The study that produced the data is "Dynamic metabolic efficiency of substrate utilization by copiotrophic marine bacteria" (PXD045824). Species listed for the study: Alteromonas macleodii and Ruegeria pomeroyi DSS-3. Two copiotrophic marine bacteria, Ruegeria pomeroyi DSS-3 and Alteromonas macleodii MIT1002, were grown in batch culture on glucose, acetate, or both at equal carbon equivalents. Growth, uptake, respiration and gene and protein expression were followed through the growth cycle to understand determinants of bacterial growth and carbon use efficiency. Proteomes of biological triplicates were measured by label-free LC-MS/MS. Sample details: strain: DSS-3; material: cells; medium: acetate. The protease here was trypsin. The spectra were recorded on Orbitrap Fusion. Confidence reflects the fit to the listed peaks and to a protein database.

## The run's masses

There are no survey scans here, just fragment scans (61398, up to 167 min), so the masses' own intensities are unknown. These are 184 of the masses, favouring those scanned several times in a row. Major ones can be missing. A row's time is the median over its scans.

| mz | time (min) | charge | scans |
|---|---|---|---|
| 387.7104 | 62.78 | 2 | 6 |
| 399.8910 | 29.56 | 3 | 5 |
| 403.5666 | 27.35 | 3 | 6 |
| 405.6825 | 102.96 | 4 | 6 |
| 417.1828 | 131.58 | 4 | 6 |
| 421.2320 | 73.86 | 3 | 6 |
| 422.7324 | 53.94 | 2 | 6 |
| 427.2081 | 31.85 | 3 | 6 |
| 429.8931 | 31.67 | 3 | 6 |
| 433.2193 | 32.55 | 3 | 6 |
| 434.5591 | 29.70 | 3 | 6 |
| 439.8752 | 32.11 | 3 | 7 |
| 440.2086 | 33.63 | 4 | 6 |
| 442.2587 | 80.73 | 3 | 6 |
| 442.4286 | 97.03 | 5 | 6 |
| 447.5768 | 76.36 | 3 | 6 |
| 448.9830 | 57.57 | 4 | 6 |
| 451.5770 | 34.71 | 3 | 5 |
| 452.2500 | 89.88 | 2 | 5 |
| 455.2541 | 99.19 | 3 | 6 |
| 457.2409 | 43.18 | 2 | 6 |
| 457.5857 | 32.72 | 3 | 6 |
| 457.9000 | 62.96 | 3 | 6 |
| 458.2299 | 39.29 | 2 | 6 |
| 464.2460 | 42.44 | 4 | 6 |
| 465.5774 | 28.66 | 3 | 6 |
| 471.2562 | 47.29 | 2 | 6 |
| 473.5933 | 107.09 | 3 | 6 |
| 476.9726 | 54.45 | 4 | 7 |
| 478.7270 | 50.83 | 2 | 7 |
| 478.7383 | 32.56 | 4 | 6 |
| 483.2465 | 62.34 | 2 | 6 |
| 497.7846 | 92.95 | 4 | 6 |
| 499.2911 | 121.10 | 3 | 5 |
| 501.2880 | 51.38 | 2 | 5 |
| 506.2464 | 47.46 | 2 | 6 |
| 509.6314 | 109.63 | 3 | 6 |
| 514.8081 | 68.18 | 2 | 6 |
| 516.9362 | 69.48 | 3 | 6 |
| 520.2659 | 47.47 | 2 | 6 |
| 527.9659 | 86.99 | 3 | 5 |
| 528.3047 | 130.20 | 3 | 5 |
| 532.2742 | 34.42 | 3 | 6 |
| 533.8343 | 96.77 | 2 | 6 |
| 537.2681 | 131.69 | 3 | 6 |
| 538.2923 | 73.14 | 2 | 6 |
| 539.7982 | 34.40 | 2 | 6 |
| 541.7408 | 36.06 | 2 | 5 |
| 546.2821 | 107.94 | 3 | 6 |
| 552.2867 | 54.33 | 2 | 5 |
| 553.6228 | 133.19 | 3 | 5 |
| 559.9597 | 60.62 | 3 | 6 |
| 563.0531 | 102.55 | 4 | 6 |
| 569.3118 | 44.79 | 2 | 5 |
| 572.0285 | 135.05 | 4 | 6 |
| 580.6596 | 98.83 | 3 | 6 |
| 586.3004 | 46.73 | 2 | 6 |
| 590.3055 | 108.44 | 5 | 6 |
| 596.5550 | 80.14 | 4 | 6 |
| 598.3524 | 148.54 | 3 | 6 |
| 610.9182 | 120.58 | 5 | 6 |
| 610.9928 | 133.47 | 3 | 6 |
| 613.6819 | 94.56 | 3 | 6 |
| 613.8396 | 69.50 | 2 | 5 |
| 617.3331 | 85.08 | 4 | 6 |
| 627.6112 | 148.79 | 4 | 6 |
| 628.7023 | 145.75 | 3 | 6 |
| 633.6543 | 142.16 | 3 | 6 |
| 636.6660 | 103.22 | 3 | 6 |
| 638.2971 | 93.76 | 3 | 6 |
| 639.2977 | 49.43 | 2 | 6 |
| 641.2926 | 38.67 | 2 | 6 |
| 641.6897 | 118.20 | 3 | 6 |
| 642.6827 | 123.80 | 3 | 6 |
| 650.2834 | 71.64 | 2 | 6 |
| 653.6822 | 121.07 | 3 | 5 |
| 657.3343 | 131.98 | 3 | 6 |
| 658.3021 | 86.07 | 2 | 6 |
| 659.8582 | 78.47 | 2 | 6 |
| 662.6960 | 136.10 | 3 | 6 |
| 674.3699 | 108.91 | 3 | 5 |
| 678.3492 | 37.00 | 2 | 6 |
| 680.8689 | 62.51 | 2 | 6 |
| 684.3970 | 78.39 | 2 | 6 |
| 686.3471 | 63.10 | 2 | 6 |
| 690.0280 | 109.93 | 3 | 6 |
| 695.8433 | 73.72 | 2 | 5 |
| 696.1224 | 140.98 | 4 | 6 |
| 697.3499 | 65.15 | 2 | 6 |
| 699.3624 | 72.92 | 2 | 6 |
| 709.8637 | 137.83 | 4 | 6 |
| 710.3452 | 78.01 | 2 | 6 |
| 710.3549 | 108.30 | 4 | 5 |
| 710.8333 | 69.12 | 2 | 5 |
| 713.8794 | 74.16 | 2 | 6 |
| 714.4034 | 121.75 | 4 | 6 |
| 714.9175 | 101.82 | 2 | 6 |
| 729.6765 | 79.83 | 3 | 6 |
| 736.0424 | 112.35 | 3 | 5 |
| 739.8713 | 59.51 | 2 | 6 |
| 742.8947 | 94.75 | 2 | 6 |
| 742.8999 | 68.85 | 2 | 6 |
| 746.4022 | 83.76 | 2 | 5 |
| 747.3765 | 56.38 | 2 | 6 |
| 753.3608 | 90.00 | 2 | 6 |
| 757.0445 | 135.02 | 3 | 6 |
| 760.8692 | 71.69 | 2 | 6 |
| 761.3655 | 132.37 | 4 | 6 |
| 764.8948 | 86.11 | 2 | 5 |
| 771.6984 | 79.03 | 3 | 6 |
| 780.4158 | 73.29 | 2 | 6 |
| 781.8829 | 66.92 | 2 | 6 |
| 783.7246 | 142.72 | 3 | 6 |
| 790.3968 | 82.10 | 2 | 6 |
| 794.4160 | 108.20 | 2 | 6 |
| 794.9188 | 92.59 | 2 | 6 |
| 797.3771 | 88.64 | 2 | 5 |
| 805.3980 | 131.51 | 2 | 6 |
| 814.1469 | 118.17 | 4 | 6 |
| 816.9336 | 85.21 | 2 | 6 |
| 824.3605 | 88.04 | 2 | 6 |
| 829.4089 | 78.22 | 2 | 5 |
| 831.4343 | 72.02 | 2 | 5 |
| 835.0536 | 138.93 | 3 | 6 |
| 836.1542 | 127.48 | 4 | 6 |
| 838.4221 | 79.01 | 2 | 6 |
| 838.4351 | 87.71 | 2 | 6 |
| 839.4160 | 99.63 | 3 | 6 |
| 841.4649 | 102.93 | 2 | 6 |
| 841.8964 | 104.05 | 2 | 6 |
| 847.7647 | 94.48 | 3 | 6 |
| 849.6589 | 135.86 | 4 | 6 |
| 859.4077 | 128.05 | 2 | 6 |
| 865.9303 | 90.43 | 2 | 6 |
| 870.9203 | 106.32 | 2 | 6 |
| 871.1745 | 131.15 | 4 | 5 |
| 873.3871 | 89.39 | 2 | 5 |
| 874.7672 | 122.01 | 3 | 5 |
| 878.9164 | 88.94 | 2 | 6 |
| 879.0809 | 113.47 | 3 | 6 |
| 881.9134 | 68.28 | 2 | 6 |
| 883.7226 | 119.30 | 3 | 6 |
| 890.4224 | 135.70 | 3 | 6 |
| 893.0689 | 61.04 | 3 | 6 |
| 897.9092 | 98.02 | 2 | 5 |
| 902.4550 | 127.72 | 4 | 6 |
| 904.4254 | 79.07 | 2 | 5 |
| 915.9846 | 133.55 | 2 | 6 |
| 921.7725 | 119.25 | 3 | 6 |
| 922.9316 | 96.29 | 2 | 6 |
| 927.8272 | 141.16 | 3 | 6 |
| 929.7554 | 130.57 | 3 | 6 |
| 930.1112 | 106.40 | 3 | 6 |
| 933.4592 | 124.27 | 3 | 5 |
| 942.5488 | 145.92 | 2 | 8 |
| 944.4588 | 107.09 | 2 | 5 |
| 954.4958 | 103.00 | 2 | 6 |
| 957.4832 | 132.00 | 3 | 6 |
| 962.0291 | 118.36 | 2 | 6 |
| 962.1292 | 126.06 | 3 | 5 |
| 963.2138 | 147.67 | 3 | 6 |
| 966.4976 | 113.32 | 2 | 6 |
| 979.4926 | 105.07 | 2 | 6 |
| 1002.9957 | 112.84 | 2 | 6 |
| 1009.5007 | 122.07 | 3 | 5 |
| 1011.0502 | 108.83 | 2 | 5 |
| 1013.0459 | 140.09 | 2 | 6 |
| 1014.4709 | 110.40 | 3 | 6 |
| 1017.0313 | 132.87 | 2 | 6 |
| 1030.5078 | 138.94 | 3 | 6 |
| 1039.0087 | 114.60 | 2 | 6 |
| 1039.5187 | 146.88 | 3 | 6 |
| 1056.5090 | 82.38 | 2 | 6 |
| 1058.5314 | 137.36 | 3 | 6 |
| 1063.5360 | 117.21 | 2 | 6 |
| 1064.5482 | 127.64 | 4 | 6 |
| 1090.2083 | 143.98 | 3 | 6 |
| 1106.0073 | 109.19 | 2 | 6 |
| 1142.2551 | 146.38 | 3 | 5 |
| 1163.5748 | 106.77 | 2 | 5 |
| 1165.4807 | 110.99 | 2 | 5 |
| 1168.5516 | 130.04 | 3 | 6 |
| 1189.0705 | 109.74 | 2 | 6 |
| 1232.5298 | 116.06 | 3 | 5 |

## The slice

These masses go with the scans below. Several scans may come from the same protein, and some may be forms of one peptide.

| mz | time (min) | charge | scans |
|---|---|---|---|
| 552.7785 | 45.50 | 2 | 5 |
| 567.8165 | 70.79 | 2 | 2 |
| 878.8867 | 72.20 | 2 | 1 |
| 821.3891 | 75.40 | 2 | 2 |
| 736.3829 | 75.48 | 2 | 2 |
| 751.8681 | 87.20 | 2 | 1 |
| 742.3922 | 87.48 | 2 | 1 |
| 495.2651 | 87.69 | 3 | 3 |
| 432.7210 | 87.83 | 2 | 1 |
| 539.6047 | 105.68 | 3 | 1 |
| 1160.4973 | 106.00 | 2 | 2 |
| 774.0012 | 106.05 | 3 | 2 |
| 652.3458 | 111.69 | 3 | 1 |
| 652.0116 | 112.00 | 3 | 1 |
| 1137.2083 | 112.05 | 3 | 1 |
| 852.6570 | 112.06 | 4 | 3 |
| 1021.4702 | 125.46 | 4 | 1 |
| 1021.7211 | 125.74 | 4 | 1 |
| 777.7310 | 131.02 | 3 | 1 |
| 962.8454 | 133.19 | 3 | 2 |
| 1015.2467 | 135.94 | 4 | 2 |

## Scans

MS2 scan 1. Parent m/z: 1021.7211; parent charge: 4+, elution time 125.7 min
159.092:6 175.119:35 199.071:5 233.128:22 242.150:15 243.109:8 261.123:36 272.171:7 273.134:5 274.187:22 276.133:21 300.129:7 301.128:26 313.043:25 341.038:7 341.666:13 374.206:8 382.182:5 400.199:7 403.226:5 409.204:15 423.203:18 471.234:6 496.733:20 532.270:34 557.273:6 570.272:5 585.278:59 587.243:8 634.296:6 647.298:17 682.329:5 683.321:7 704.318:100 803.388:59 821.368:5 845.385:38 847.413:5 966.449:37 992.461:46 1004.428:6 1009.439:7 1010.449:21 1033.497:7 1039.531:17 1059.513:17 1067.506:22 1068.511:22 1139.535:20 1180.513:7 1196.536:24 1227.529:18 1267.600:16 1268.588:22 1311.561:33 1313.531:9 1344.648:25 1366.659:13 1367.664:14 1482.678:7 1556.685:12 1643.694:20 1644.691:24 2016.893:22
Peak labels: 175.119 -> y1 +R | 274.187 -> y2 +V | 403.226 -> y3 +E | 532.270 -> y4 +E | 647.298 -> y5 +D | 704.318 -> y6 +G | 803.388 -> y7 +V | 966.449 -> y8 +Y | 1067.506 -> y9 +T | 1196.536 -> y10 +E | 1311.561 -> y11 +D | 1643.694 -> y14 +SNM | 2016.893 -> y17 +PYI | 301.128 -> b2 +HY | 400.199 -> b3 +V | 471.234 -> b4 +A | 585.278 -> b5 +N | 682.329 -> b6 +P | 341.666 -> b6^2 | 845.385 -> b7 +Y | 423.203 -> b7^2 | 992.461 -> b8 +F | 496.733 -> b8^2 | 1139.535 -> b9 +F | 570.272 -> b9^2 | 1267.600 -> b10 +Q | 634.296 -> b10^2 | 1366.659 -> b11 +V | 1033.497 -> b18^2 | 382.182 -> b3-H2O | 273.134 -> a2 | 233.128 -> internal PY-CO | 242.150 -> internal QL | 243.109 -> internal NQ | 261.123 -> internal PY | 276.133 -> internal FQ | 300.129 -> internal GNQ | 374.206 -> internal LPY | 683.321 -> internal PYFFQ | 1068.511 -> y9 M+1 | 1367.664 -> b11 M+1 | 1644.691 -> y14 M+1
Peptide: HYVANPYFFQVDTAGNQLPYISNMDETYVGDEEVR via the M+2 peak
P(correct): 90%
Alternative assignments: HYVANPYFFQVDTAGNQLPYISN(+0.98)MDETYVGDEEVR via the M+1 peak 5%
The extra dalton could be deamidation or an isotope peak.

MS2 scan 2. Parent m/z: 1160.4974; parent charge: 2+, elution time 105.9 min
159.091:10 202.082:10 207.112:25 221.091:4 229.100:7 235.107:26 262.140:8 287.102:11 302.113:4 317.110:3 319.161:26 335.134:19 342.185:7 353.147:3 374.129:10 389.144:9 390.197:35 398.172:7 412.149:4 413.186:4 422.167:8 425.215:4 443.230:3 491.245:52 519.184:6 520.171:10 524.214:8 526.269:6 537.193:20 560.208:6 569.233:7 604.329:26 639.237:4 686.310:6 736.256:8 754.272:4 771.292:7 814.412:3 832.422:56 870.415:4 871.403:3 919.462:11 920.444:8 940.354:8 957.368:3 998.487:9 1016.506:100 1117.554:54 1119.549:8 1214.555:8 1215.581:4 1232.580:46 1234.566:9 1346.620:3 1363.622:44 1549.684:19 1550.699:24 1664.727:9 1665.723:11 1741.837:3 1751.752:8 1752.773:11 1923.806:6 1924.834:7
Peak labels: 262.140 -> y2 +DK | 319.161 -> y3 +G | 390.197 -> y4 +A | 491.245 -> y5 +T | 604.329 -> y6 +L | 832.422 -> y8 +PM | 1016.506 -> y10 +PS | 1117.554 -> y11 +T | 1232.580 -> y12 +D | 1363.622 -> y13 +M | 1664.727 -> y15 +DW | 1751.752 -> y16 +S | 235.107 -> b2 +AY | 398.172 -> b3 +Y | 569.233 -> b5 +GN | 771.292 -> b7 +SD | 957.368 -> b8 +W | 814.412 -> y8-H2O | 998.487 -> y10-H2O | 639.237 -> b6-NH3 | 754.272 -> b7-NH3 | 940.354 -> b8-NH3 | 207.112 -> a2 | 202.082 -> internal NS | 221.091 -> internal YG | 229.100 -> internal PM | 302.113 -> internal DW | 317.110 -> internal NSD | 335.134 -> internal YGN | 342.185 -> internal PML | 374.129 -> internal GNSD | 389.144 -> internal SDW | 413.186 -> internal PSPM | 422.167 -> internal YGNS | 443.230 -> internal PMLT | 526.269 -> internal PSPML | 159.091 -> imm. W | 1665.723 -> y15 M+1
Peptide: AYYGNSDWMDTPSPMLTAGDK
P(correct): 99%
Alternative assignments: n/a

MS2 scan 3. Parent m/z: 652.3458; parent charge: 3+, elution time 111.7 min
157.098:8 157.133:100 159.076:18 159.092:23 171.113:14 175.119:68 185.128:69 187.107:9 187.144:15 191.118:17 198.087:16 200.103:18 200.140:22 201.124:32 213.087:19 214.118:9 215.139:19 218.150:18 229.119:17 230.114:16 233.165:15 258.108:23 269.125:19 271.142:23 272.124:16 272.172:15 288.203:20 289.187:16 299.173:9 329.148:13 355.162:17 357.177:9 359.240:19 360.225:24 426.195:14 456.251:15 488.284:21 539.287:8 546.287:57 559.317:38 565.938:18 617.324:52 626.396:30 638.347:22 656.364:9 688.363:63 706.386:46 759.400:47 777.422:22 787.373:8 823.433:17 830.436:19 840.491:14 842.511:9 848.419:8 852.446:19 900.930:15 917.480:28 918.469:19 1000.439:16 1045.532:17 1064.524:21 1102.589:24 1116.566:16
Peak labels: 175.119 -> y1 +R | 288.203 -> y2 +L | 359.240 -> y3 +A | 488.284 -> y4 +E | 559.317 -> y5 +A | 706.386 -> y6 +F | 777.422 -> y7 +A | 1102.589 -> y10 +PDL | 185.128 -> b2 +LA | 852.446 -> b9 | 1064.524 -> b11 +PD | 759.400 -> y7-H2O | 157.133 -> a2 | 272.124 -> internal AEA
Peptide: LAMITGHGAPDLAFAEALR via the M+1 peak
P(correct): 99%
Alternative assignments: n/a

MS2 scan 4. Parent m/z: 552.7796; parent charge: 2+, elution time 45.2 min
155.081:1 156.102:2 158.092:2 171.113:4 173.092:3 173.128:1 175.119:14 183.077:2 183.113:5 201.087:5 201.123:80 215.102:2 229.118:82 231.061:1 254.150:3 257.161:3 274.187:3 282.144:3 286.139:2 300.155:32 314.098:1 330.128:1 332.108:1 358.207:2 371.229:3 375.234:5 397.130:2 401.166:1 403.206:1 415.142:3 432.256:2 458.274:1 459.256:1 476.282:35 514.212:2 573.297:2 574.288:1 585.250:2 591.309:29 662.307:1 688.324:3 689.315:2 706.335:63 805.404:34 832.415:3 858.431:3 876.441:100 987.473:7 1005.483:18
Peak labels: 175.119 -> y1 +R | 274.187 -> y2 +V | 375.234 -> y3 +T | 476.282 -> y4 +T | 591.309 -> y5 +D | 706.335 -> y6 +D | 805.404 -> y7 +V | 403.206 -> y7^2 | 876.441 -> y8 +A | 1005.483 -> y9 +E | 229.118 -> b2 +VE | 300.155 -> b3 +A | 158.092 -> y1-NH3 | 257.161 -> y2-NH3 | 358.207 -> y3-NH3 | 458.274 -> y4-H2O | 459.256 -> y4-NH3 | 573.297 -> y5-H2O | 574.288 -> y5-NH3 | 688.324 -> y6-H2O | 689.315 -> y6-NH3 | 858.431 -> y8-H2O | 987.473 -> y9-H2O | 282.144 -> b3-H2O | 201.123 -> a2 | 171.113 -> internal AV | 173.092 -> internal EA-CO | 183.077 -> internal EA-H2O | 201.087 -> internal EA | 215.102 -> internal VD | 231.061 -> internal DD | 286.139 -> internal AVD | 314.098 -> internal DDT-H2O | 330.128 -> internal VDD | 332.108 -> internal DDT | 401.166 -> internal AVDD
Peptide: VEAVDDTTVR
P(correct): 99%
Alternative assignments: n/a

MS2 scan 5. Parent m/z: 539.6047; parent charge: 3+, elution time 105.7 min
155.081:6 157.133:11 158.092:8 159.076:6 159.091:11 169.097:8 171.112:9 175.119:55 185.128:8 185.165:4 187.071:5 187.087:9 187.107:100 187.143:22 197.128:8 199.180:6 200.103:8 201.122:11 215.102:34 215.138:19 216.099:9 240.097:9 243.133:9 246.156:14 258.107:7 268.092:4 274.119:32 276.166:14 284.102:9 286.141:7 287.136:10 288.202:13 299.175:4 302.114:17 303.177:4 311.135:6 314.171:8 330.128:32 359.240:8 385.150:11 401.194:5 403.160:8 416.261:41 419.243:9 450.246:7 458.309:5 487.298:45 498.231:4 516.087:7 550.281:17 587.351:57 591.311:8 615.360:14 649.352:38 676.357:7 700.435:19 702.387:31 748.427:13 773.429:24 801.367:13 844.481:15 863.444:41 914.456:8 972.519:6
Peak labels: 175.119 -> y1 +R | 246.156 -> y2 +A | 359.240 -> y3 +L | 416.261 -> y4 +G | 487.298 -> y5 +A | 615.360 -> y6 +Q | 702.387 -> y7 +S | 773.429 -> y8 +A | 972.519 -> y10 +QA | 302.114 -> b2 +DW | 403.160 -> b3 +T | 158.092 -> y1-NH3 | 649.352 -> y13-H2O^2 | 284.102 -> b2-H2O | 385.150 -> b3-H2O | 498.231 -> b4-H2O | 274.119 -> a2 | 287.136 -> internal ASQ | 159.091 -> imm. W
Peptide: DWTLEQAASQAGLAR
P(correct): 99%
Alternative assignments: n/a

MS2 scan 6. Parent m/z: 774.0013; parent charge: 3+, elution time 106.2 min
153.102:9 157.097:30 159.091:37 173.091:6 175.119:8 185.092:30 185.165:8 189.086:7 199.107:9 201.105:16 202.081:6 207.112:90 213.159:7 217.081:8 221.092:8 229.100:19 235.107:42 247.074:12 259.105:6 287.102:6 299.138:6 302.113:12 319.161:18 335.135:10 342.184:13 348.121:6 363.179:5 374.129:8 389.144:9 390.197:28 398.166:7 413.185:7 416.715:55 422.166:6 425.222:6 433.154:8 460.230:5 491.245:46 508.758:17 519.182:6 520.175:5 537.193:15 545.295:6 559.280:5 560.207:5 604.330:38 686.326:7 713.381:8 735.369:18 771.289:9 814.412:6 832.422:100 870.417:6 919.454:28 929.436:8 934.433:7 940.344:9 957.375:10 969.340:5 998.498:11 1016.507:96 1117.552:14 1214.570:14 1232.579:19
Same neutral mass as scan 2, in a different charge state and at about the same time. Shared peaks include scan 2's y3, y4, y5, y6, y8, y10, y11 and y12.
Peak labels: 319.161 -> y3 +GDK | 390.197 -> y4 +A | 491.245 -> y5 +T | 604.330 -> y6 +L | 735.369 -> y7 +M | 832.422 -> y8 +P | 416.715 -> y8^2 | 919.454 -> y9 +S | 460.230 -> y9^2 | 1016.507 -> y10 +P | 508.758 -> y10^2 | 1117.552 -> y11 +T | 559.280 -> y11^2 | 1232.579 -> y12 +D | 235.107 -> b2 +AY | 771.289 -> b7 | 957.375 -> b8 +W | 814.412 -> y8-H2O | 998.498 -> y10-H2O | 1214.570 -> y12-H2O | 940.344 -> b8-NH3 | 207.112 -> a2 | 157.097 -> internal PS-CO | 173.091 -> internal TA | 185.092 -> internal PS | 189.086 -> internal DT-CO | 199.107 -> internal TP | 201.105 -> internal PM-CO | 202.081 -> internal NS | 217.081 -> internal DT | 221.092 -> internal YG | 229.100 -> internal PM | 247.074 -> internal MD | 259.105 -> internal GNS | 302.113 -> internal DW | 335.135 -> internal YGN | 342.184 -> internal PML | 348.121 -> internal MDT | 374.129 -> internal GNSD | 389.144 -> internal SDW | 413.185 -> internal PSPM | 422.166 -> internal YGNS | 433.154 -> internal DWM | 159.091 -> imm. W
Peptide: AYYGNSDWMDTPSPMLTAGDK
P(correct): 99%
Alternative assignments: n/a

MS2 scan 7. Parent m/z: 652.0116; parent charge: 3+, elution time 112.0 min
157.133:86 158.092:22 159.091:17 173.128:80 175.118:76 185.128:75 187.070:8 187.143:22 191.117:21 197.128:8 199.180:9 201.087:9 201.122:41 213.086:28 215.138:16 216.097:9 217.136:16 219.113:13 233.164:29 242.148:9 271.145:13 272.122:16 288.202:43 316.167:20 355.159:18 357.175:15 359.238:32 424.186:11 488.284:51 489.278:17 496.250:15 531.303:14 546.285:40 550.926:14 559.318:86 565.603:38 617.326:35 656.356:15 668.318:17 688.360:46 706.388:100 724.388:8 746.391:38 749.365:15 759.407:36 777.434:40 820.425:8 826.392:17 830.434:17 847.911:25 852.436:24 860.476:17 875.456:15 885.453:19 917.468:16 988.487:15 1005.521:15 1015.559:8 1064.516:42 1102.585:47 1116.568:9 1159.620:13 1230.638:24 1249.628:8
Peak labels: 175.118 -> y1 +R | 288.202 -> y2 +L | 359.238 -> y3 +A | 488.284 -> y4 +E | 559.318 -> y5 +A | 706.388 -> y6 +F | 777.434 -> y7 +A | 1005.521 -> y9 +DL | 1102.585 -> y10 +P | 1230.638 -> y12 +GA | 885.453 -> y17^2 | 185.128 -> b2 +LA | 316.167 -> b3 +M | 724.388 -> b7 | 852.436 -> b9 +GA | 1064.516 -> b11 +PD | 158.092 -> y1-NH3 | 759.407 -> y7-H2O | 157.133 -> a2 | 187.143 -> internal IT-CO | 191.117 -> internal AF-CO | 197.128 -> internal IT-H2O | 201.087 -> internal AE | 213.086 -> internal PD | 215.138 -> internal IT | 219.113 -> internal AF | 272.122 -> internal AEA
Peptide: LAMITGHGAPDLAFAEALR
P(correct): 99%
Alternative assignments: n/a
Probable second peptide in the scan: ALGDVTVLAAGASAAAAGEAAAK (3+, m/z 652.68): 242.148 -> b3 | 357.175 -> b4 | 546.285 -> y6 | 617.326 -> y7 | 656.356 -> b7 | 688.360 -> y8 | 830.434 -> y10 | 917.468 -> y11 | 1116.568 -> y14

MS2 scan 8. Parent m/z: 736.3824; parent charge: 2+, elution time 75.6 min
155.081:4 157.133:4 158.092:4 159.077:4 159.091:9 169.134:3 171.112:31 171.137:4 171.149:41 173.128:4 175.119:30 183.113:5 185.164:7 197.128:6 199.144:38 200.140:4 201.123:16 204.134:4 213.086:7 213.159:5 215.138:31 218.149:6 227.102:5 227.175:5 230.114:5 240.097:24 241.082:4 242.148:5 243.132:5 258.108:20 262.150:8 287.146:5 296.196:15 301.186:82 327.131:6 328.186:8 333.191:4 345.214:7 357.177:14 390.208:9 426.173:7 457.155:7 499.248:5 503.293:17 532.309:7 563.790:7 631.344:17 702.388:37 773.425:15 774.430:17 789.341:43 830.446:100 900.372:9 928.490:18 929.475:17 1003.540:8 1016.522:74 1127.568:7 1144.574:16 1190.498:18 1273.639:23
Peak labels: 175.119 -> y1 +R | 262.150 -> y2 +S | 390.208 -> y3 +Q | 503.293 -> y4 +L | 631.344 -> y5 +Q | 702.388 -> y6 +A | 773.425 -> y7 +A | 830.446 -> y8 +G | 1016.522 -> y9 +W | 1144.574 -> y10 +Q | 199.144 -> b2 +VV | 328.186 -> b3 +E | 158.092 -> y1-NH3 | 563.790 -> y10-H2O^2 | 171.149 -> a2 | 230.114 -> internal EQ-CO | 240.097 -> internal EQ-H2O | 242.148 -> internal QL | 258.108 -> internal EQ | 357.177 -> internal VEQ | 159.091 -> imm. W
Peptide: VVEQWGAAQLQSR
P(correct): 99%
Alternative assignments: n/a

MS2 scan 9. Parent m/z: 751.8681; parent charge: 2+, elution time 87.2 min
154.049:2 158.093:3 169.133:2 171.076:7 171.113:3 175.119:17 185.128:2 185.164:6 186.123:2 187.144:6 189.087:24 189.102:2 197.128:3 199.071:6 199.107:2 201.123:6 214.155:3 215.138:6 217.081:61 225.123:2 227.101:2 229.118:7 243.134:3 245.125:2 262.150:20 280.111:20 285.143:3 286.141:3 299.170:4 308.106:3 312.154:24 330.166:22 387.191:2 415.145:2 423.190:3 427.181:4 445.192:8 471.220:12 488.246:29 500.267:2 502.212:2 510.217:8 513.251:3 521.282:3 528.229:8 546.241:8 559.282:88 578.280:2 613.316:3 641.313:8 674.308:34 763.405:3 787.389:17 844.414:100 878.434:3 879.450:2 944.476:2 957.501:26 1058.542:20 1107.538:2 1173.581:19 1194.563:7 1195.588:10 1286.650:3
Peak labels: 175.119 -> y1 +R | 262.150 -> y2 +S | 488.246 -> y4 +PE | 559.282 -> y5 +A | 674.308 -> y6 +D | 787.389 -> y7 +L | 844.414 -> y8 +G | 957.501 -> y9 +L | 1058.542 -> y10 +T | 1173.581 -> y11 +D | 1286.650 -> y12 +L | 217.081 -> b2 +SE | 330.166 -> b3 +L | 445.192 -> b4 +D | 546.241 -> b5 +T | 158.093 -> y1-NH3 | 245.125 -> y2-NH3 | 471.220 -> y4-NH3 | 578.280 -> y11-H2O^2 | 199.071 -> b2-H2O | 312.154 -> b3-H2O | 427.181 -> b4-H2O | 528.229 -> b5-H2O | 641.313 -> b6-H2O | 189.087 -> a2 | 171.113 -> internal LG | 187.144 -> internal TL-CO | 197.128 -> internal TL-H2O | 199.107 -> internal PE-CO | 201.123 -> internal LD-CO | 215.138 -> internal TL | 225.123 -> internal EL-H2O | 227.101 -> internal PE | 229.118 -> internal LD | 243.134 -> internal EL | 286.141 -> internal GLD
Peptide: SELDTLGLDAPESR
P(correct): 99%
Alternative assignments: n/a
Probable second peptide in the scan: C(+57.02)FSTQDEIQAFR (2+, m/z 751.34): 308.106 -> b2 | 521.282 -> y4 | 763.405 -> y6 | 878.434 -> y7 | 1107.538 -> y9

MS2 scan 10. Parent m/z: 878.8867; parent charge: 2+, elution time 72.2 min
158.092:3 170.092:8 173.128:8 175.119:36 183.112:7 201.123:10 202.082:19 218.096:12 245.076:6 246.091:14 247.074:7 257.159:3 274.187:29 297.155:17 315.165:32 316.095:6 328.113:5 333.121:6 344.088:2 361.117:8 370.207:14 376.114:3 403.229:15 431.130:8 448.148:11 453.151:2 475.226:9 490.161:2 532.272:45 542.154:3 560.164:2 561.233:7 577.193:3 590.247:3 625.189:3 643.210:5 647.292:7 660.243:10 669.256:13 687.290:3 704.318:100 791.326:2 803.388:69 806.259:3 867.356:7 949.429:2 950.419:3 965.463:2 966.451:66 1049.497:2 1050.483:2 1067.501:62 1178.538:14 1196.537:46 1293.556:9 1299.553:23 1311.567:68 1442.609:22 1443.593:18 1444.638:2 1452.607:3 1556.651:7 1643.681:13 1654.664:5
Peak labels: 175.119 -> y1 +R | 274.187 -> y2 +V | 403.229 -> y3 +E | 532.272 -> y4 +E | 647.292 -> y5 +D | 704.318 -> y6 +G | 803.388 -> y7 +V | 966.451 -> y8 +Y | 1067.501 -> y9 +T | 1196.537 -> y10 +E | 1311.567 -> y11 +D | 1442.609 -> y12 +M | 1556.651 -> y13 +N | 1643.681 -> y14 +S | 201.123 -> b2 +IS | 315.165 -> b3 +N | 561.233 -> b5 +MD | 791.326 -> b7 +ET | 158.092 -> y1-NH3 | 257.159 -> y2-NH3 | 687.290 -> y6-NH3 | 949.429 -> y8-NH3 | 1049.497 -> y9-H2O | 1178.538 -> y10-H2O | 1293.556 -> y11-H2O | 183.112 -> b2-H2O | 297.155 -> b3-H2O | 173.128 -> a2 | 202.082 -> internal SN | 218.096 -> internal NM-CO | 245.076 -> internal DE | 246.091 -> internal NM | 247.074 -> internal MD | 333.121 -> internal SNM | 361.117 -> internal NMD | 376.114 -> internal MDE | 448.148 -> internal SNMD | 490.161 -> internal NMDE
Peptide: ISNMDETYVGDEEVR
P(correct): 99%
Alternative assignments: n/a

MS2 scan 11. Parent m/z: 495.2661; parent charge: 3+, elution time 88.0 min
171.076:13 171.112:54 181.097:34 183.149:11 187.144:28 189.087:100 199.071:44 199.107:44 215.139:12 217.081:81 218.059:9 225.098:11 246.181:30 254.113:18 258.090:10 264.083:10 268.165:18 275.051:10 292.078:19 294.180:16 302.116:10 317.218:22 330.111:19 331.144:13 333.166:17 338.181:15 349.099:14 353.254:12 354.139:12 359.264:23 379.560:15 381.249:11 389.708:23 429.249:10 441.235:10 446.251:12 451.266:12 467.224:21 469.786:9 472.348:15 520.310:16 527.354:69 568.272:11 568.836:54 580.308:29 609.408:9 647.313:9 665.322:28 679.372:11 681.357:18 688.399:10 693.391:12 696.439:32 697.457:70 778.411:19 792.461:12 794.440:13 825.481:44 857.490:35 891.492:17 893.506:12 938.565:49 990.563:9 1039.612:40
Peak labels: 246.181 -> y2 +VK | 359.264 -> y3 +L | 472.348 -> y4 +I | 609.408 -> y5 +H | 696.439 -> y6 +S | 825.481 -> y7 +E | 938.565 -> y8 +L | 469.786 -> y8^2 | 1039.612 -> y9 +T | 520.310 -> y9^2 | 568.836 -> y10^2 +P | 379.560 -> y10^3 | 217.081 -> b2 +DT | 199.071 -> b2-H2O | 330.111 -> b3-H2O | 189.087 -> a2 | 338.181 -> internal SHI | 354.139 -> internal ESH | 441.235 -> internal PTLE | 451.266 -> internal SHIL | 467.224 -> internal LESH | 665.322 -> internal PTLESH
Peptide: DTMPTLESHILVK
P(correct): 99%
Alternative assignments: n/a

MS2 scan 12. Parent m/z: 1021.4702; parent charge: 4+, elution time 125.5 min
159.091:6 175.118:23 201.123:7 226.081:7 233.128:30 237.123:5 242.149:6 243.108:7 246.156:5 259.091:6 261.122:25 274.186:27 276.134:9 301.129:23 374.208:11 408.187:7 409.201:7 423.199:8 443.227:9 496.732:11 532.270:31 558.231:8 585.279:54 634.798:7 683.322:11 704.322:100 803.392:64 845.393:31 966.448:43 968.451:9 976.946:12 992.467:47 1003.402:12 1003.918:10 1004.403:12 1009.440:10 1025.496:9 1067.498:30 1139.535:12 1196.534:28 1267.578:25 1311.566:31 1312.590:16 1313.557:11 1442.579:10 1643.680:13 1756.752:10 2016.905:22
Peak labels: 175.118 -> y1 +R | 274.186 -> y2 +V | 532.270 -> y4 +EE | 704.322 -> y6 +GD | 803.392 -> y7 +V | 966.448 -> y8 +Y | 1067.498 -> y9 +T | 1196.534 -> y10 +E | 1311.566 -> y11 +D | 1643.680 -> y14 +SNM | 1756.752 -> y15 +I | 2016.905 -> y17 +PY | 301.129 -> b2 +HY | 585.279 -> b5 +VAN | 845.393 -> b7 +PY | 423.199 -> b7^2 | 992.467 -> b8 +F | 496.732 -> b8^2 | 1139.535 -> b9 +F | 1267.578 -> b10 +Q | 976.946 -> b17^2 | 201.123 -> internal IS | 233.128 -> internal PY-CO | 242.149 -> internal QL | 243.108 -> internal NQ | 259.091 -> internal EE | 261.122 -> internal PY | 276.134 -> internal FQ | 374.208 -> internal LPY | 683.322 -> internal PYFFQ
Peptide: HYVANPYFFQVDTAGNQLPYISNMDETYVGDEEVR via the M+1 peak
P(correct): 98%
Alternative assignments: n/a

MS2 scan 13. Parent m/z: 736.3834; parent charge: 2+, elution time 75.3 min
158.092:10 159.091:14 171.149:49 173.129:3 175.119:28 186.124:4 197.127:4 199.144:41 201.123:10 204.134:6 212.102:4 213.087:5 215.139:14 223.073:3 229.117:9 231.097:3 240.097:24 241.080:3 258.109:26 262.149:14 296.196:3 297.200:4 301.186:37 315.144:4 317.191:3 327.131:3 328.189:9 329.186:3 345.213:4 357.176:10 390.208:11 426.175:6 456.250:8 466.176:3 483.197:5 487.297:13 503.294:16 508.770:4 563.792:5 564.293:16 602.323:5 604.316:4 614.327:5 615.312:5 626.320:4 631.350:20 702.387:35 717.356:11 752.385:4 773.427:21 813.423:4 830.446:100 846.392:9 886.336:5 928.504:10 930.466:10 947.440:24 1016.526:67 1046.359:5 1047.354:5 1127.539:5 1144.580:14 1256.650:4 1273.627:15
The same precursor as scan 8 and at about the same time. Shared peaks include that scan's y3, y4, y5, y6, y7, y8, y9 and y10.
Peak labels: 175.119 -> y1 +R | 262.149 -> y2 +S | 390.208 -> y3 +Q | 503.294 -> y4 +L | 631.350 -> y5 +Q | 702.387 -> y6 +A | 773.427 -> y7 +A | 830.446 -> y8 +G | 1016.526 -> y9 +W | 508.770 -> y9^2 | 1144.580 -> y10 +Q | 1273.627 -> y11 +E | 199.144 -> b2 +VV | 328.189 -> b3 +E | 456.250 -> b4 +Q | 158.092 -> y1-NH3 | 614.327 -> y5-NH3 | 813.423 -> y8-NH3 | 563.792 -> y10-H2O^2 | 171.149 -> a2 | 201.123 -> internal VE-CO | 229.117 -> internal VE | 240.097 -> internal EQ-H2O | 258.109 -> internal EQ | 315.144 -> internal QW | 357.176 -> internal VEQ | 159.091 -> imm. W
Peptide: VVEQWGAAQLQSR
P(correct): 99%
Alternative assignments: n/a

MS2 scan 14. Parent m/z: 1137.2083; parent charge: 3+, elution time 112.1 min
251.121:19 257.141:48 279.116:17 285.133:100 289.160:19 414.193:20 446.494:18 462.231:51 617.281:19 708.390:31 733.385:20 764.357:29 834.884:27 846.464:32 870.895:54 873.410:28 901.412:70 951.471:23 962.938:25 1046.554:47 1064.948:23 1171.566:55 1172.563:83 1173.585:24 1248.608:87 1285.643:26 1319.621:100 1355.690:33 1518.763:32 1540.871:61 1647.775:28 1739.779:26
Peak labels: 708.390 -> y6 | 951.471 -> y8 +EN | 1171.566 -> y10 +GY | 1355.690 -> y12 +AL | 285.133 -> b2 +HF | 617.281 -> b5 +FGQ | 764.357 -> b6 +F | 901.412 -> b7 +H | 834.884 -> b15^2 | 1739.779 -> b16 +A | 962.938 -> b18^2 +NA | 414.193 -> b3-H2O | 257.141 -> a2 | 873.410 -> a7 | 1172.563 -> y10 M+1
Peptide: HFFGQFHPALDANADANAQALGYENGYDLIK via the M+2 peak
P(correct): 90%
Alternative assignments: n/a

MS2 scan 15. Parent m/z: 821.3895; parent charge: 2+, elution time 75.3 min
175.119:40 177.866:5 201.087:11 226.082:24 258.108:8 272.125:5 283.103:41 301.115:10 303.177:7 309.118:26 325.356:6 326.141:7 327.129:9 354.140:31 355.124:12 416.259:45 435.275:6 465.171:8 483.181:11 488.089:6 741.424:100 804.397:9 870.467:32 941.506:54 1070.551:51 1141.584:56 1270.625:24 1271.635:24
Peak labels: 175.119 -> y1 +R | 303.177 -> y3 +GA | 416.259 -> y4 +L | 741.424 -> y7 +PLD | 870.467 -> y8 +E | 941.506 -> y9 +A | 1070.551 -> y10 +E | 1141.584 -> y11 +A | 1270.625 -> y12 +E | 301.115 -> b3 +ENG | 226.082 -> b2-H2O | 283.103 -> b3-H2O | 354.140 -> b4-H2O | 355.124 -> b4-NH3 | 483.181 -> b5-H2O | 201.087 -> internal AE | 258.108 -> internal GAE | 272.125 -> internal AEA | 1271.635 -> y12 M+1
Peptide: ENGAEAEAEPLDLGAR
P(correct): 99%
Alternative assignments: n/a

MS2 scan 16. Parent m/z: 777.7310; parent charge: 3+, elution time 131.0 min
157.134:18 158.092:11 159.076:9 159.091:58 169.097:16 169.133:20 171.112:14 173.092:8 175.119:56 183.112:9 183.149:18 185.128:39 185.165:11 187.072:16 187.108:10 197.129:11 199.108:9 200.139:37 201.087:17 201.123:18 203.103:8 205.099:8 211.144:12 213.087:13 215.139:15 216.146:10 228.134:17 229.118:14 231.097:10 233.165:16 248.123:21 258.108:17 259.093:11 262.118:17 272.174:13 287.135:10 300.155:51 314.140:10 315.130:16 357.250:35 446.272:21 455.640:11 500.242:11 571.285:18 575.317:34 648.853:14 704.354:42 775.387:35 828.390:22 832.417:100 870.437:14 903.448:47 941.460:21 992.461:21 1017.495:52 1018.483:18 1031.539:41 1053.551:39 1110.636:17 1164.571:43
Peak labels: 175.119 -> y1 +R | 446.272 -> y4 +SAL | 575.317 -> y5 +E | 704.354 -> y6 +E | 775.387 -> y7 +A | 832.417 -> y8 +G | 903.448 -> y9 +A | 1017.495 -> y10 +N | 1164.571 -> y11 +F | 185.128 -> b2 +IA | 300.155 -> b3 +D | 941.460 -> b10 | 158.092 -> y1-NH3 | 500.242 -> y10-H2O^2 | 157.134 -> a2 | 159.076 -> internal SA | 173.092 -> internal AE-CO | 187.072 -> internal AD | 201.087 -> internal AE | 201.123 -> internal DL-CO | 229.118 -> internal DL | 231.097 -> internal EE-CO | 258.108 -> internal AEG | 259.093 -> internal EE | 262.118 -> internal FN
Peptide: IADLAEAEGALLFNAGAEESALR
P(correct): 99%
Alternative assignments: n/a

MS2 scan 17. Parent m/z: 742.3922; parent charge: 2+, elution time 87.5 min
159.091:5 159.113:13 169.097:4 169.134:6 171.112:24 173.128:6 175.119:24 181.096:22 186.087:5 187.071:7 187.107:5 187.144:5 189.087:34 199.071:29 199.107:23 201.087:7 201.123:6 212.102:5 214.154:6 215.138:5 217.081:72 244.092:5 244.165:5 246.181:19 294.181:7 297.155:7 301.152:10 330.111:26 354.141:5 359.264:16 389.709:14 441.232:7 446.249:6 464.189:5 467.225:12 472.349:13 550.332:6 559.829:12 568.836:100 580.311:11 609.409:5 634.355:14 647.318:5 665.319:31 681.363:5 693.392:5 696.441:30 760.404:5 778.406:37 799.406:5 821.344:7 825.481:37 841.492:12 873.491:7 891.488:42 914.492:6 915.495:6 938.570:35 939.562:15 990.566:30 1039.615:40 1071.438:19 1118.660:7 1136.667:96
The same neutral mass as scan 11, in a different charge state and at about the same time. The peaks in common include that scan's y3, y4, y5, y6, y7, y8, y9 and y10^2.
Peak labels: 246.181 -> y2 +VK | 359.264 -> y3 +L | 472.349 -> y4 +I | 609.409 -> y5 +H | 696.441 -> y6 +S | 825.481 -> y7 +E | 938.570 -> y8 +L | 1039.615 -> y9 +T | 1136.667 -> y10 +P | 568.836 -> y10^2 | 634.355 -> y11^2 +M | 217.081 -> b2 +DT | 1118.660 -> y10-H2O | 559.829 -> y10-H2O^2 | 199.071 -> b2-H2O | 330.111 -> b3-H2O | 189.087 -> a2 | 171.112 -> internal PT-CO | 181.096 -> internal PT-H2O | 187.144 -> internal TL-CO | 199.107 -> internal PT | 215.138 -> internal TL | 354.141 -> internal ESH | 441.232 -> internal PTLE | 467.225 -> internal LESH | 665.319 -> internal PTLESH
Peptide: DTMPTLESHILVK
P(correct): 99%
Alternative assignments: n/a

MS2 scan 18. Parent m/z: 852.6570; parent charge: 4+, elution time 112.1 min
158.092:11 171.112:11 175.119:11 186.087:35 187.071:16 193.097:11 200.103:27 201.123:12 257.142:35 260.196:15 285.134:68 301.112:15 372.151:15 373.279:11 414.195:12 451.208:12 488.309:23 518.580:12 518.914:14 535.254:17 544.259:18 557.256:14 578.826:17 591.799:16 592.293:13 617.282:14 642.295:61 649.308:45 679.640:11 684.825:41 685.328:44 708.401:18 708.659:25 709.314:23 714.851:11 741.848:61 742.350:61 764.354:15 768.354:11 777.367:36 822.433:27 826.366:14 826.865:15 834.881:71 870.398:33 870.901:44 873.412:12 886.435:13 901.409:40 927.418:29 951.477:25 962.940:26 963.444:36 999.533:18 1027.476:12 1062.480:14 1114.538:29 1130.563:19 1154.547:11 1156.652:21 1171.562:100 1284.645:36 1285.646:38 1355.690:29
Peak labels: 260.196 -> y2 +IK | 373.279 -> y3 +L | 488.309 -> y4 +D | 822.433 -> y7 +NGY | 951.477 -> y8 +E | 1114.538 -> y9 +Y | 1171.562 -> y10 +G | 1284.645 -> y11 +L | 1355.690 -> y12 +A | 285.134 -> b2 +HF | 617.282 -> b5 +FGQ | 764.354 -> b6 +F | 901.409 -> b7 +H | 451.208 -> b7^2 | 535.254 -> b9^2 +PA | 591.799 -> b10^2 +L | 649.308 -> b11^2 +D | 684.825 -> b12^2 +A | 741.848 -> b13^2 +N | 777.367 -> b14^2 +A | 518.580 -> b14^3 | 834.881 -> b15^2 +D | 870.398 -> b16^2 +A | 927.418 -> b17^2 +N | 962.940 -> b18^2 +A | 642.295 -> b18^3 | 1062.480 -> b20^2 +QA | 708.659 -> b20^3 | 414.195 -> b3-H2O | 826.366 -> b15-NH3^2 | 257.142 -> a2 | 873.412 -> a7 | 158.092 -> internal GQ-CO | 171.112 -> internal LG | 186.087 -> internal GQ | 187.071 -> internal DA | 200.103 -> internal AQ | 301.112 -> internal DAN | 372.151 -> internal DANA | 518.914 -> b14^3 M+1 | 685.328 -> b12^2 M+1 | 742.350 -> b13^2 M+1 | 826.865 -> b15-NH3^2 M+1 | 870.901 -> b16^2 M+1 | 963.444 -> b18^2 M+1 | 1285.646 -> y11 M+1
Peptide: HFFGQFHPALDANADANAQALGYENGYDLIK
P(correct): 99%
Alternative assignments: n/a

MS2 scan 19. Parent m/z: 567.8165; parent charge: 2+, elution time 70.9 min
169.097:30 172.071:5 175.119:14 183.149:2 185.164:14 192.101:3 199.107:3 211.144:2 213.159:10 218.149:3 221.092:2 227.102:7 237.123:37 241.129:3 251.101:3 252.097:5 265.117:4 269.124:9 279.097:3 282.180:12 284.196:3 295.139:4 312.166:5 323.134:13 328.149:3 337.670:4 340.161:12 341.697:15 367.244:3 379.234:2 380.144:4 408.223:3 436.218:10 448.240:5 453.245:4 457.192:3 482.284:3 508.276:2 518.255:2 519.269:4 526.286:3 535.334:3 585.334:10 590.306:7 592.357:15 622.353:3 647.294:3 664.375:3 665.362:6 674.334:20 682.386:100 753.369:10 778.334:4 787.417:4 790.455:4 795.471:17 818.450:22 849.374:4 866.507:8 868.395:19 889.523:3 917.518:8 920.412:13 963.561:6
Peak labels: 175.119 -> y1 +R | 585.334 -> y5 | 682.386 -> y6 +P | 341.697 -> y6^2 | 795.471 -> y7 +L | 866.507 -> y8 +A | 963.561 -> y9 +P | 482.284 -> y9^2 | 172.071 -> b2 +GN | 269.124 -> b3 +P | 340.161 -> b4 +A | 453.245 -> b5 +L | 664.375 -> y6-H2O | 665.362 -> y6-NH3 | 252.097 -> b3-NH3 | 323.134 -> b4-NH3 | 436.218 -> b5-NH3 | 241.129 -> a3 | 312.166 -> a4 | 169.097 -> internal PA | 183.149 -> internal LP-CO | 211.144 -> internal LP | 282.180 -> internal PAL | 379.234 -> internal PALP | 508.276 -> internal PPLAE
Peptide: GNPALPPLAER
P(correct): 99%
Alternative assignments: n/a

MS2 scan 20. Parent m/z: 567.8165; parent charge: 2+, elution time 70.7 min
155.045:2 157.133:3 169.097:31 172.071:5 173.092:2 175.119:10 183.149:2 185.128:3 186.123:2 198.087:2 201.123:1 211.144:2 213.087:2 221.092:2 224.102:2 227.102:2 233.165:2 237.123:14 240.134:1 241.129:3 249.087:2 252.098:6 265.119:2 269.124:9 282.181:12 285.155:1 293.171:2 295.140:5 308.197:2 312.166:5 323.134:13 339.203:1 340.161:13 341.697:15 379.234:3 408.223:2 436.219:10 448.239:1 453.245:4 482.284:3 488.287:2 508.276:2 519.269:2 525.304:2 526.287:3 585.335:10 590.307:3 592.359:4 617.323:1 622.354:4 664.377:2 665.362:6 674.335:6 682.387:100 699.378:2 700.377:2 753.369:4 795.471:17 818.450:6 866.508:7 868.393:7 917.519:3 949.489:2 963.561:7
The same precursor as scan 19 and at about the same time. Shared peaks include scan 19's y1, y5, y6, y6^2, y7, y8, y9 and y9^2.
Peak labels: 175.119 -> y1 +R | 488.287 -> y4 +LAE | 585.335 -> y5 +P | 293.171 -> y5^2 | 682.387 -> y6 +P | 341.697 -> y6^2 | 795.471 -> y7 +L | 866.508 -> y8 +A | 963.561 -> y9 +P | 482.284 -> y9^2 | 172.071 -> b2 +GN | 269.124 -> b3 +P | 340.161 -> b4 +A | 453.245 -> b5 +L | 664.377 -> y6-H2O | 665.362 -> y6-NH3 | 155.045 -> b2-NH3 | 252.098 -> b3-NH3 | 323.134 -> b4-NH3 | 436.219 -> b5-NH3 | 241.129 -> a3 | 312.166 -> a4 | 157.133 -> internal AL-CO | 169.097 -> internal PA | 183.149 -> internal LP-CO | 185.128 -> internal AL | 211.144 -> internal LP | 282.181 -> internal PAL | 308.197 -> internal LPP | 379.234 -> internal PALP | 508.276 -> internal PPLAE
Peptide: GNPALPPLAER
P(correct): 99%
Alternative assignments: n/a

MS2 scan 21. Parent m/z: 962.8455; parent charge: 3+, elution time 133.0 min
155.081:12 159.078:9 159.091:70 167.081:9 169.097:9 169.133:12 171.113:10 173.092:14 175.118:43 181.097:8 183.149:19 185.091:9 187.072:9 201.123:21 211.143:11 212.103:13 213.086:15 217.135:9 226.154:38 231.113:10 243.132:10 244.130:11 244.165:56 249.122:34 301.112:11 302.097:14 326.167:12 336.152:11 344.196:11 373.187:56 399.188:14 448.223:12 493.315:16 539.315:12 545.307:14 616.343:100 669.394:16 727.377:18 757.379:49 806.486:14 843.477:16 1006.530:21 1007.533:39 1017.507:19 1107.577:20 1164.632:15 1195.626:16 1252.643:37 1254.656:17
Peak labels: 244.165 -> y2 +PK | 616.343 -> y5 +PFQ | 843.477 -> y7 +VQ | 1006.530 -> y8 +Y | 1107.577 -> y9 +T | 1254.656 -> y10 +F | 249.122 -> b2 +FT | 226.154 -> y2-H2O | 727.377 -> y6-NH3 | 231.113 -> b2-H2O | 344.196 -> b3-H2O | 336.152 -> internal TFS | 373.187 -> internal QPF | 1007.533 -> y8 M+1
Peptide: FTLEAPKPGLIETFSFTYVQPFQPK via the M+1 peak
P(correct): 90%
Alternative assignments: n/a

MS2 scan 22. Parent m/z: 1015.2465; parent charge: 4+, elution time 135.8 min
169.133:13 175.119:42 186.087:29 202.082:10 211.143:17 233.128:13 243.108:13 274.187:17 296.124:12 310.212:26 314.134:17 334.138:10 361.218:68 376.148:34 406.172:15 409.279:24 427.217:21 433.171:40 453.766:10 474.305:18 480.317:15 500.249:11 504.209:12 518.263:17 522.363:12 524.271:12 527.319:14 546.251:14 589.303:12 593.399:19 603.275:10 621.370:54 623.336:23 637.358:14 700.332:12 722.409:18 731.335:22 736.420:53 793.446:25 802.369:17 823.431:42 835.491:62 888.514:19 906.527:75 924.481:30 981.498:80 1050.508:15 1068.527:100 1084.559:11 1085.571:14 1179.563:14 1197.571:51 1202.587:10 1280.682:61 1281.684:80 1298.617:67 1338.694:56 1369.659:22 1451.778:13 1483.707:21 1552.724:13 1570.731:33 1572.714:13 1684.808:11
Peak labels: 175.119 -> y1 +R | 274.187 -> y2 +V | 361.218 -> y3 +S | 474.305 -> y4 +L | 621.370 -> y5 +F | 823.431 -> y7 +SD | 924.481 -> y8 +T | 981.498 -> y9 +G | 1068.527 -> y10 +S | 1197.571 -> y11 +E | 1298.617 -> y12 +T | 1369.659 -> y13 +A | 1483.707 -> y14 +N | 1570.731 -> y15 +S | 211.143 -> b2 +LP | 427.217 -> b4 +SE | 524.271 -> b5 +P | 637.358 -> b6 +L | 736.420 -> b7 +V | 835.491 -> b8 +V | 906.527 -> b9 +A | 1281.684 -> b12 +PYD | 1338.694 -> b13 +G | 1451.778 -> b14 +I | 1050.508 -> y10-H2O | 1179.563 -> y11-H2O | 1552.724 -> y15-H2O | 888.514 -> b9-H2O | 186.087 -> internal GQ | 202.082 -> internal SN | 243.108 -> internal GGQ | 296.124 -> internal PSE-H2O | 310.212 -> internal PLV | 314.134 -> internal PSE | 334.138 -> internal FDA | 376.148 -> internal PYD | 406.172 -> internal GQYG | 409.279 -> internal PLVV | 433.171 -> internal PYDG | 480.317 -> internal PLVVA | 546.251 -> internal PYDGI | 603.275 -> internal PYDGIG | 623.336 -> internal PSEPLV
Peptide: LPSEPLVVAPYDGIGQYGGQFDALSNATESGTSDFLSVR
P(correct): 99%
Alternative assignments: n/a
Probable second peptide in the scan: KDLGIC(+57.02)LDTANETGASLPVTALVDQFYK (3+, m/z 1013.85): 527.319 -> b5 | 700.332 -> y5 | 1084.559 -> y9 | 1280.682 -> y11

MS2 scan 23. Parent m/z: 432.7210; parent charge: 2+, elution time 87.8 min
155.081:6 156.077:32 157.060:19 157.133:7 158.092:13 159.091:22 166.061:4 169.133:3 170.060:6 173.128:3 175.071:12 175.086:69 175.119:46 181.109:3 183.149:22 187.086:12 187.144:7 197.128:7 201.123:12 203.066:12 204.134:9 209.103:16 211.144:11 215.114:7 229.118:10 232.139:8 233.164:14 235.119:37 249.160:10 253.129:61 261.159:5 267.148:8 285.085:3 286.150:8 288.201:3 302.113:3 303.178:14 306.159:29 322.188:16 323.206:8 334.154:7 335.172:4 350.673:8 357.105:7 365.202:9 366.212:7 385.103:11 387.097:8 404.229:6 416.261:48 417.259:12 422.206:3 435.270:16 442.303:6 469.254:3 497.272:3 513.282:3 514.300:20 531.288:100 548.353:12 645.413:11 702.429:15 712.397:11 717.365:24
Peak labels: 175.119 -> y1 +R | 232.139 -> y2 +G | 303.178 -> y3 +A | 416.261 -> y4 +L | 531.288 -> y5 +D | 717.365 -> y6 +W | 334.154 -> b2 +FW | 158.092 -> y1-NH3 | 215.114 -> y2-NH3 | 286.150 -> y3-NH3 | 513.282 -> y5-H2O | 350.673 -> y6-NH3^2 | 306.159 -> a2 | 159.091 -> imm. W
Peptide: FWDLAGR
P(correct): 99%
Alternative assignments: n/a

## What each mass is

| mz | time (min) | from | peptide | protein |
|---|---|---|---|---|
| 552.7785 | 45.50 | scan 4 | VEAVDDTTVR | Oligopeptide ABC transporter, periplasmic oligopeptide-binding protein (Q5LVJ5) |
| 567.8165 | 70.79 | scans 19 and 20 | GNPALPPLAER | Oligopeptide ABC transporter, periplasmic oligopeptide-binding protein (Q5LVJ5) |
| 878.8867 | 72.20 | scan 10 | ISNMDETYVGDEEVR | Oligopeptide ABC transporter, periplasmic oligopeptide-binding protein (Q5LVJ5) |
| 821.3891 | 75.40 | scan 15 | ENGAEAEAEPLDLGAR | DNA-binding protein, putative (Q5LRQ7) |
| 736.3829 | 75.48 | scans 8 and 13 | VVEQWGAAQLQSR | Uncharacterized protein (Q5LTA0) |
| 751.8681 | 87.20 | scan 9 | SELDTLGLDAPESR | Uncharacterized protein (Q5LTA0) |
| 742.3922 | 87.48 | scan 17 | DTMPTLESHILVK | Oligopeptide ABC transporter, periplasmic oligopeptide-binding protein (Q5LVJ5) |
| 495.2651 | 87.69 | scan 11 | DTMPTLESHILVK | Oligopeptide ABC transporter, periplasmic oligopeptide-binding protein (Q5LVJ5) |
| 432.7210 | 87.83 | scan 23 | FWDLAGR | Uncharacterized protein (Q5LTA0) |
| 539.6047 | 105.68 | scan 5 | DWTLEQAASQAGLAR | DNA-binding protein, putative (Q5LRQ7) |
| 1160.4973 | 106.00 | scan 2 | AYYGNSDWMDTPSPMLTAGDK | Oligopeptide ABC transporter, periplasmic oligopeptide-binding protein (Q5LVJ5) |
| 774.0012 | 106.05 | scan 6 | AYYGNSDWMDTPSPMLTAGDK | Oligopeptide ABC transporter, periplasmic oligopeptide-binding protein (Q5LVJ5) |
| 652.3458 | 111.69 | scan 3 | LAMITGHGAPDLAFAEALR via the M+1 peak | Uncharacterized protein (Q5LTA0) |
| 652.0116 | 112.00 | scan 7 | LAMITGHGAPDLAFAEALR | Uncharacterized protein (Q5LTA0) |
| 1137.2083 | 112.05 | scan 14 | HFFGQFHPALDANADANAQALGYENGYDLIK via the M+2 peak | Oligopeptide ABC transporter, periplasmic oligopeptide-binding protein (Q5LVJ5) |
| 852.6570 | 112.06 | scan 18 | HFFGQFHPALDANADANAQALGYENGYDLIK | Oligopeptide ABC transporter, periplasmic oligopeptide-binding protein (Q5LVJ5) |
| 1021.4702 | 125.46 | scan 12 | HYVANPYFFQVDTAGNQLPYISNMDETYVGDEEVR via the M+1 peak | Oligopeptide ABC transporter, periplasmic oligopeptide-binding protein (Q5LVJ5) |
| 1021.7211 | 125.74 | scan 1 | HYVANPYFFQVDTAGNQLPYISNMDETYVGDEEVR via the M+2 peak | Oligopeptide ABC transporter, periplasmic oligopeptide-binding protein (Q5LVJ5) |
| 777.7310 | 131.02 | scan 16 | IADLAEAEGALLFNAGAEESALR | Uncharacterized protein (Q5LTA0) |
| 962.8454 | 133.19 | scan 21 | FTLEAPKPGLIETFSFTYVQPFQPK via the M+1 peak | Oligopeptide ABC transporter, periplasmic oligopeptide-binding protein (Q5LVJ5) |
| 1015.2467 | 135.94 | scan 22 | LPSEPLVVAPYDGIGQYGGQFDALSNATESGTSDFLSVR | Oligopeptide ABC transporter, periplasmic oligopeptide-binding protein (Q5LVJ5) |

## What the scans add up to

- Scans 1, 2, 4, 6, 10, 11, 12, 14, 17, 18, 19, 20, 21 and 22: 9 peptides of Oligopeptide ABC transporter, periplasmic oligopeptide-binding protein (SPO0706, Q5LVJ5). These scans cover residues 72-121, 203-289, 296-308 and 315-349 of its 679 residues.
- Scans 3, 7, 8, 9, 13, 16 and 23: 5 peptides of Uncharacterized protein (SPO1514, Q5LTA0). These scans cover residues 116-138, 172-190, 270-289 and 374-387 of its 393 residues.
- Scans 5 and 15: 2 peptides of DNA-binding protein, putative (SPO2068, Q5LRQ7). These scans cover residues 15-30 and 39-53 of its 207 residues.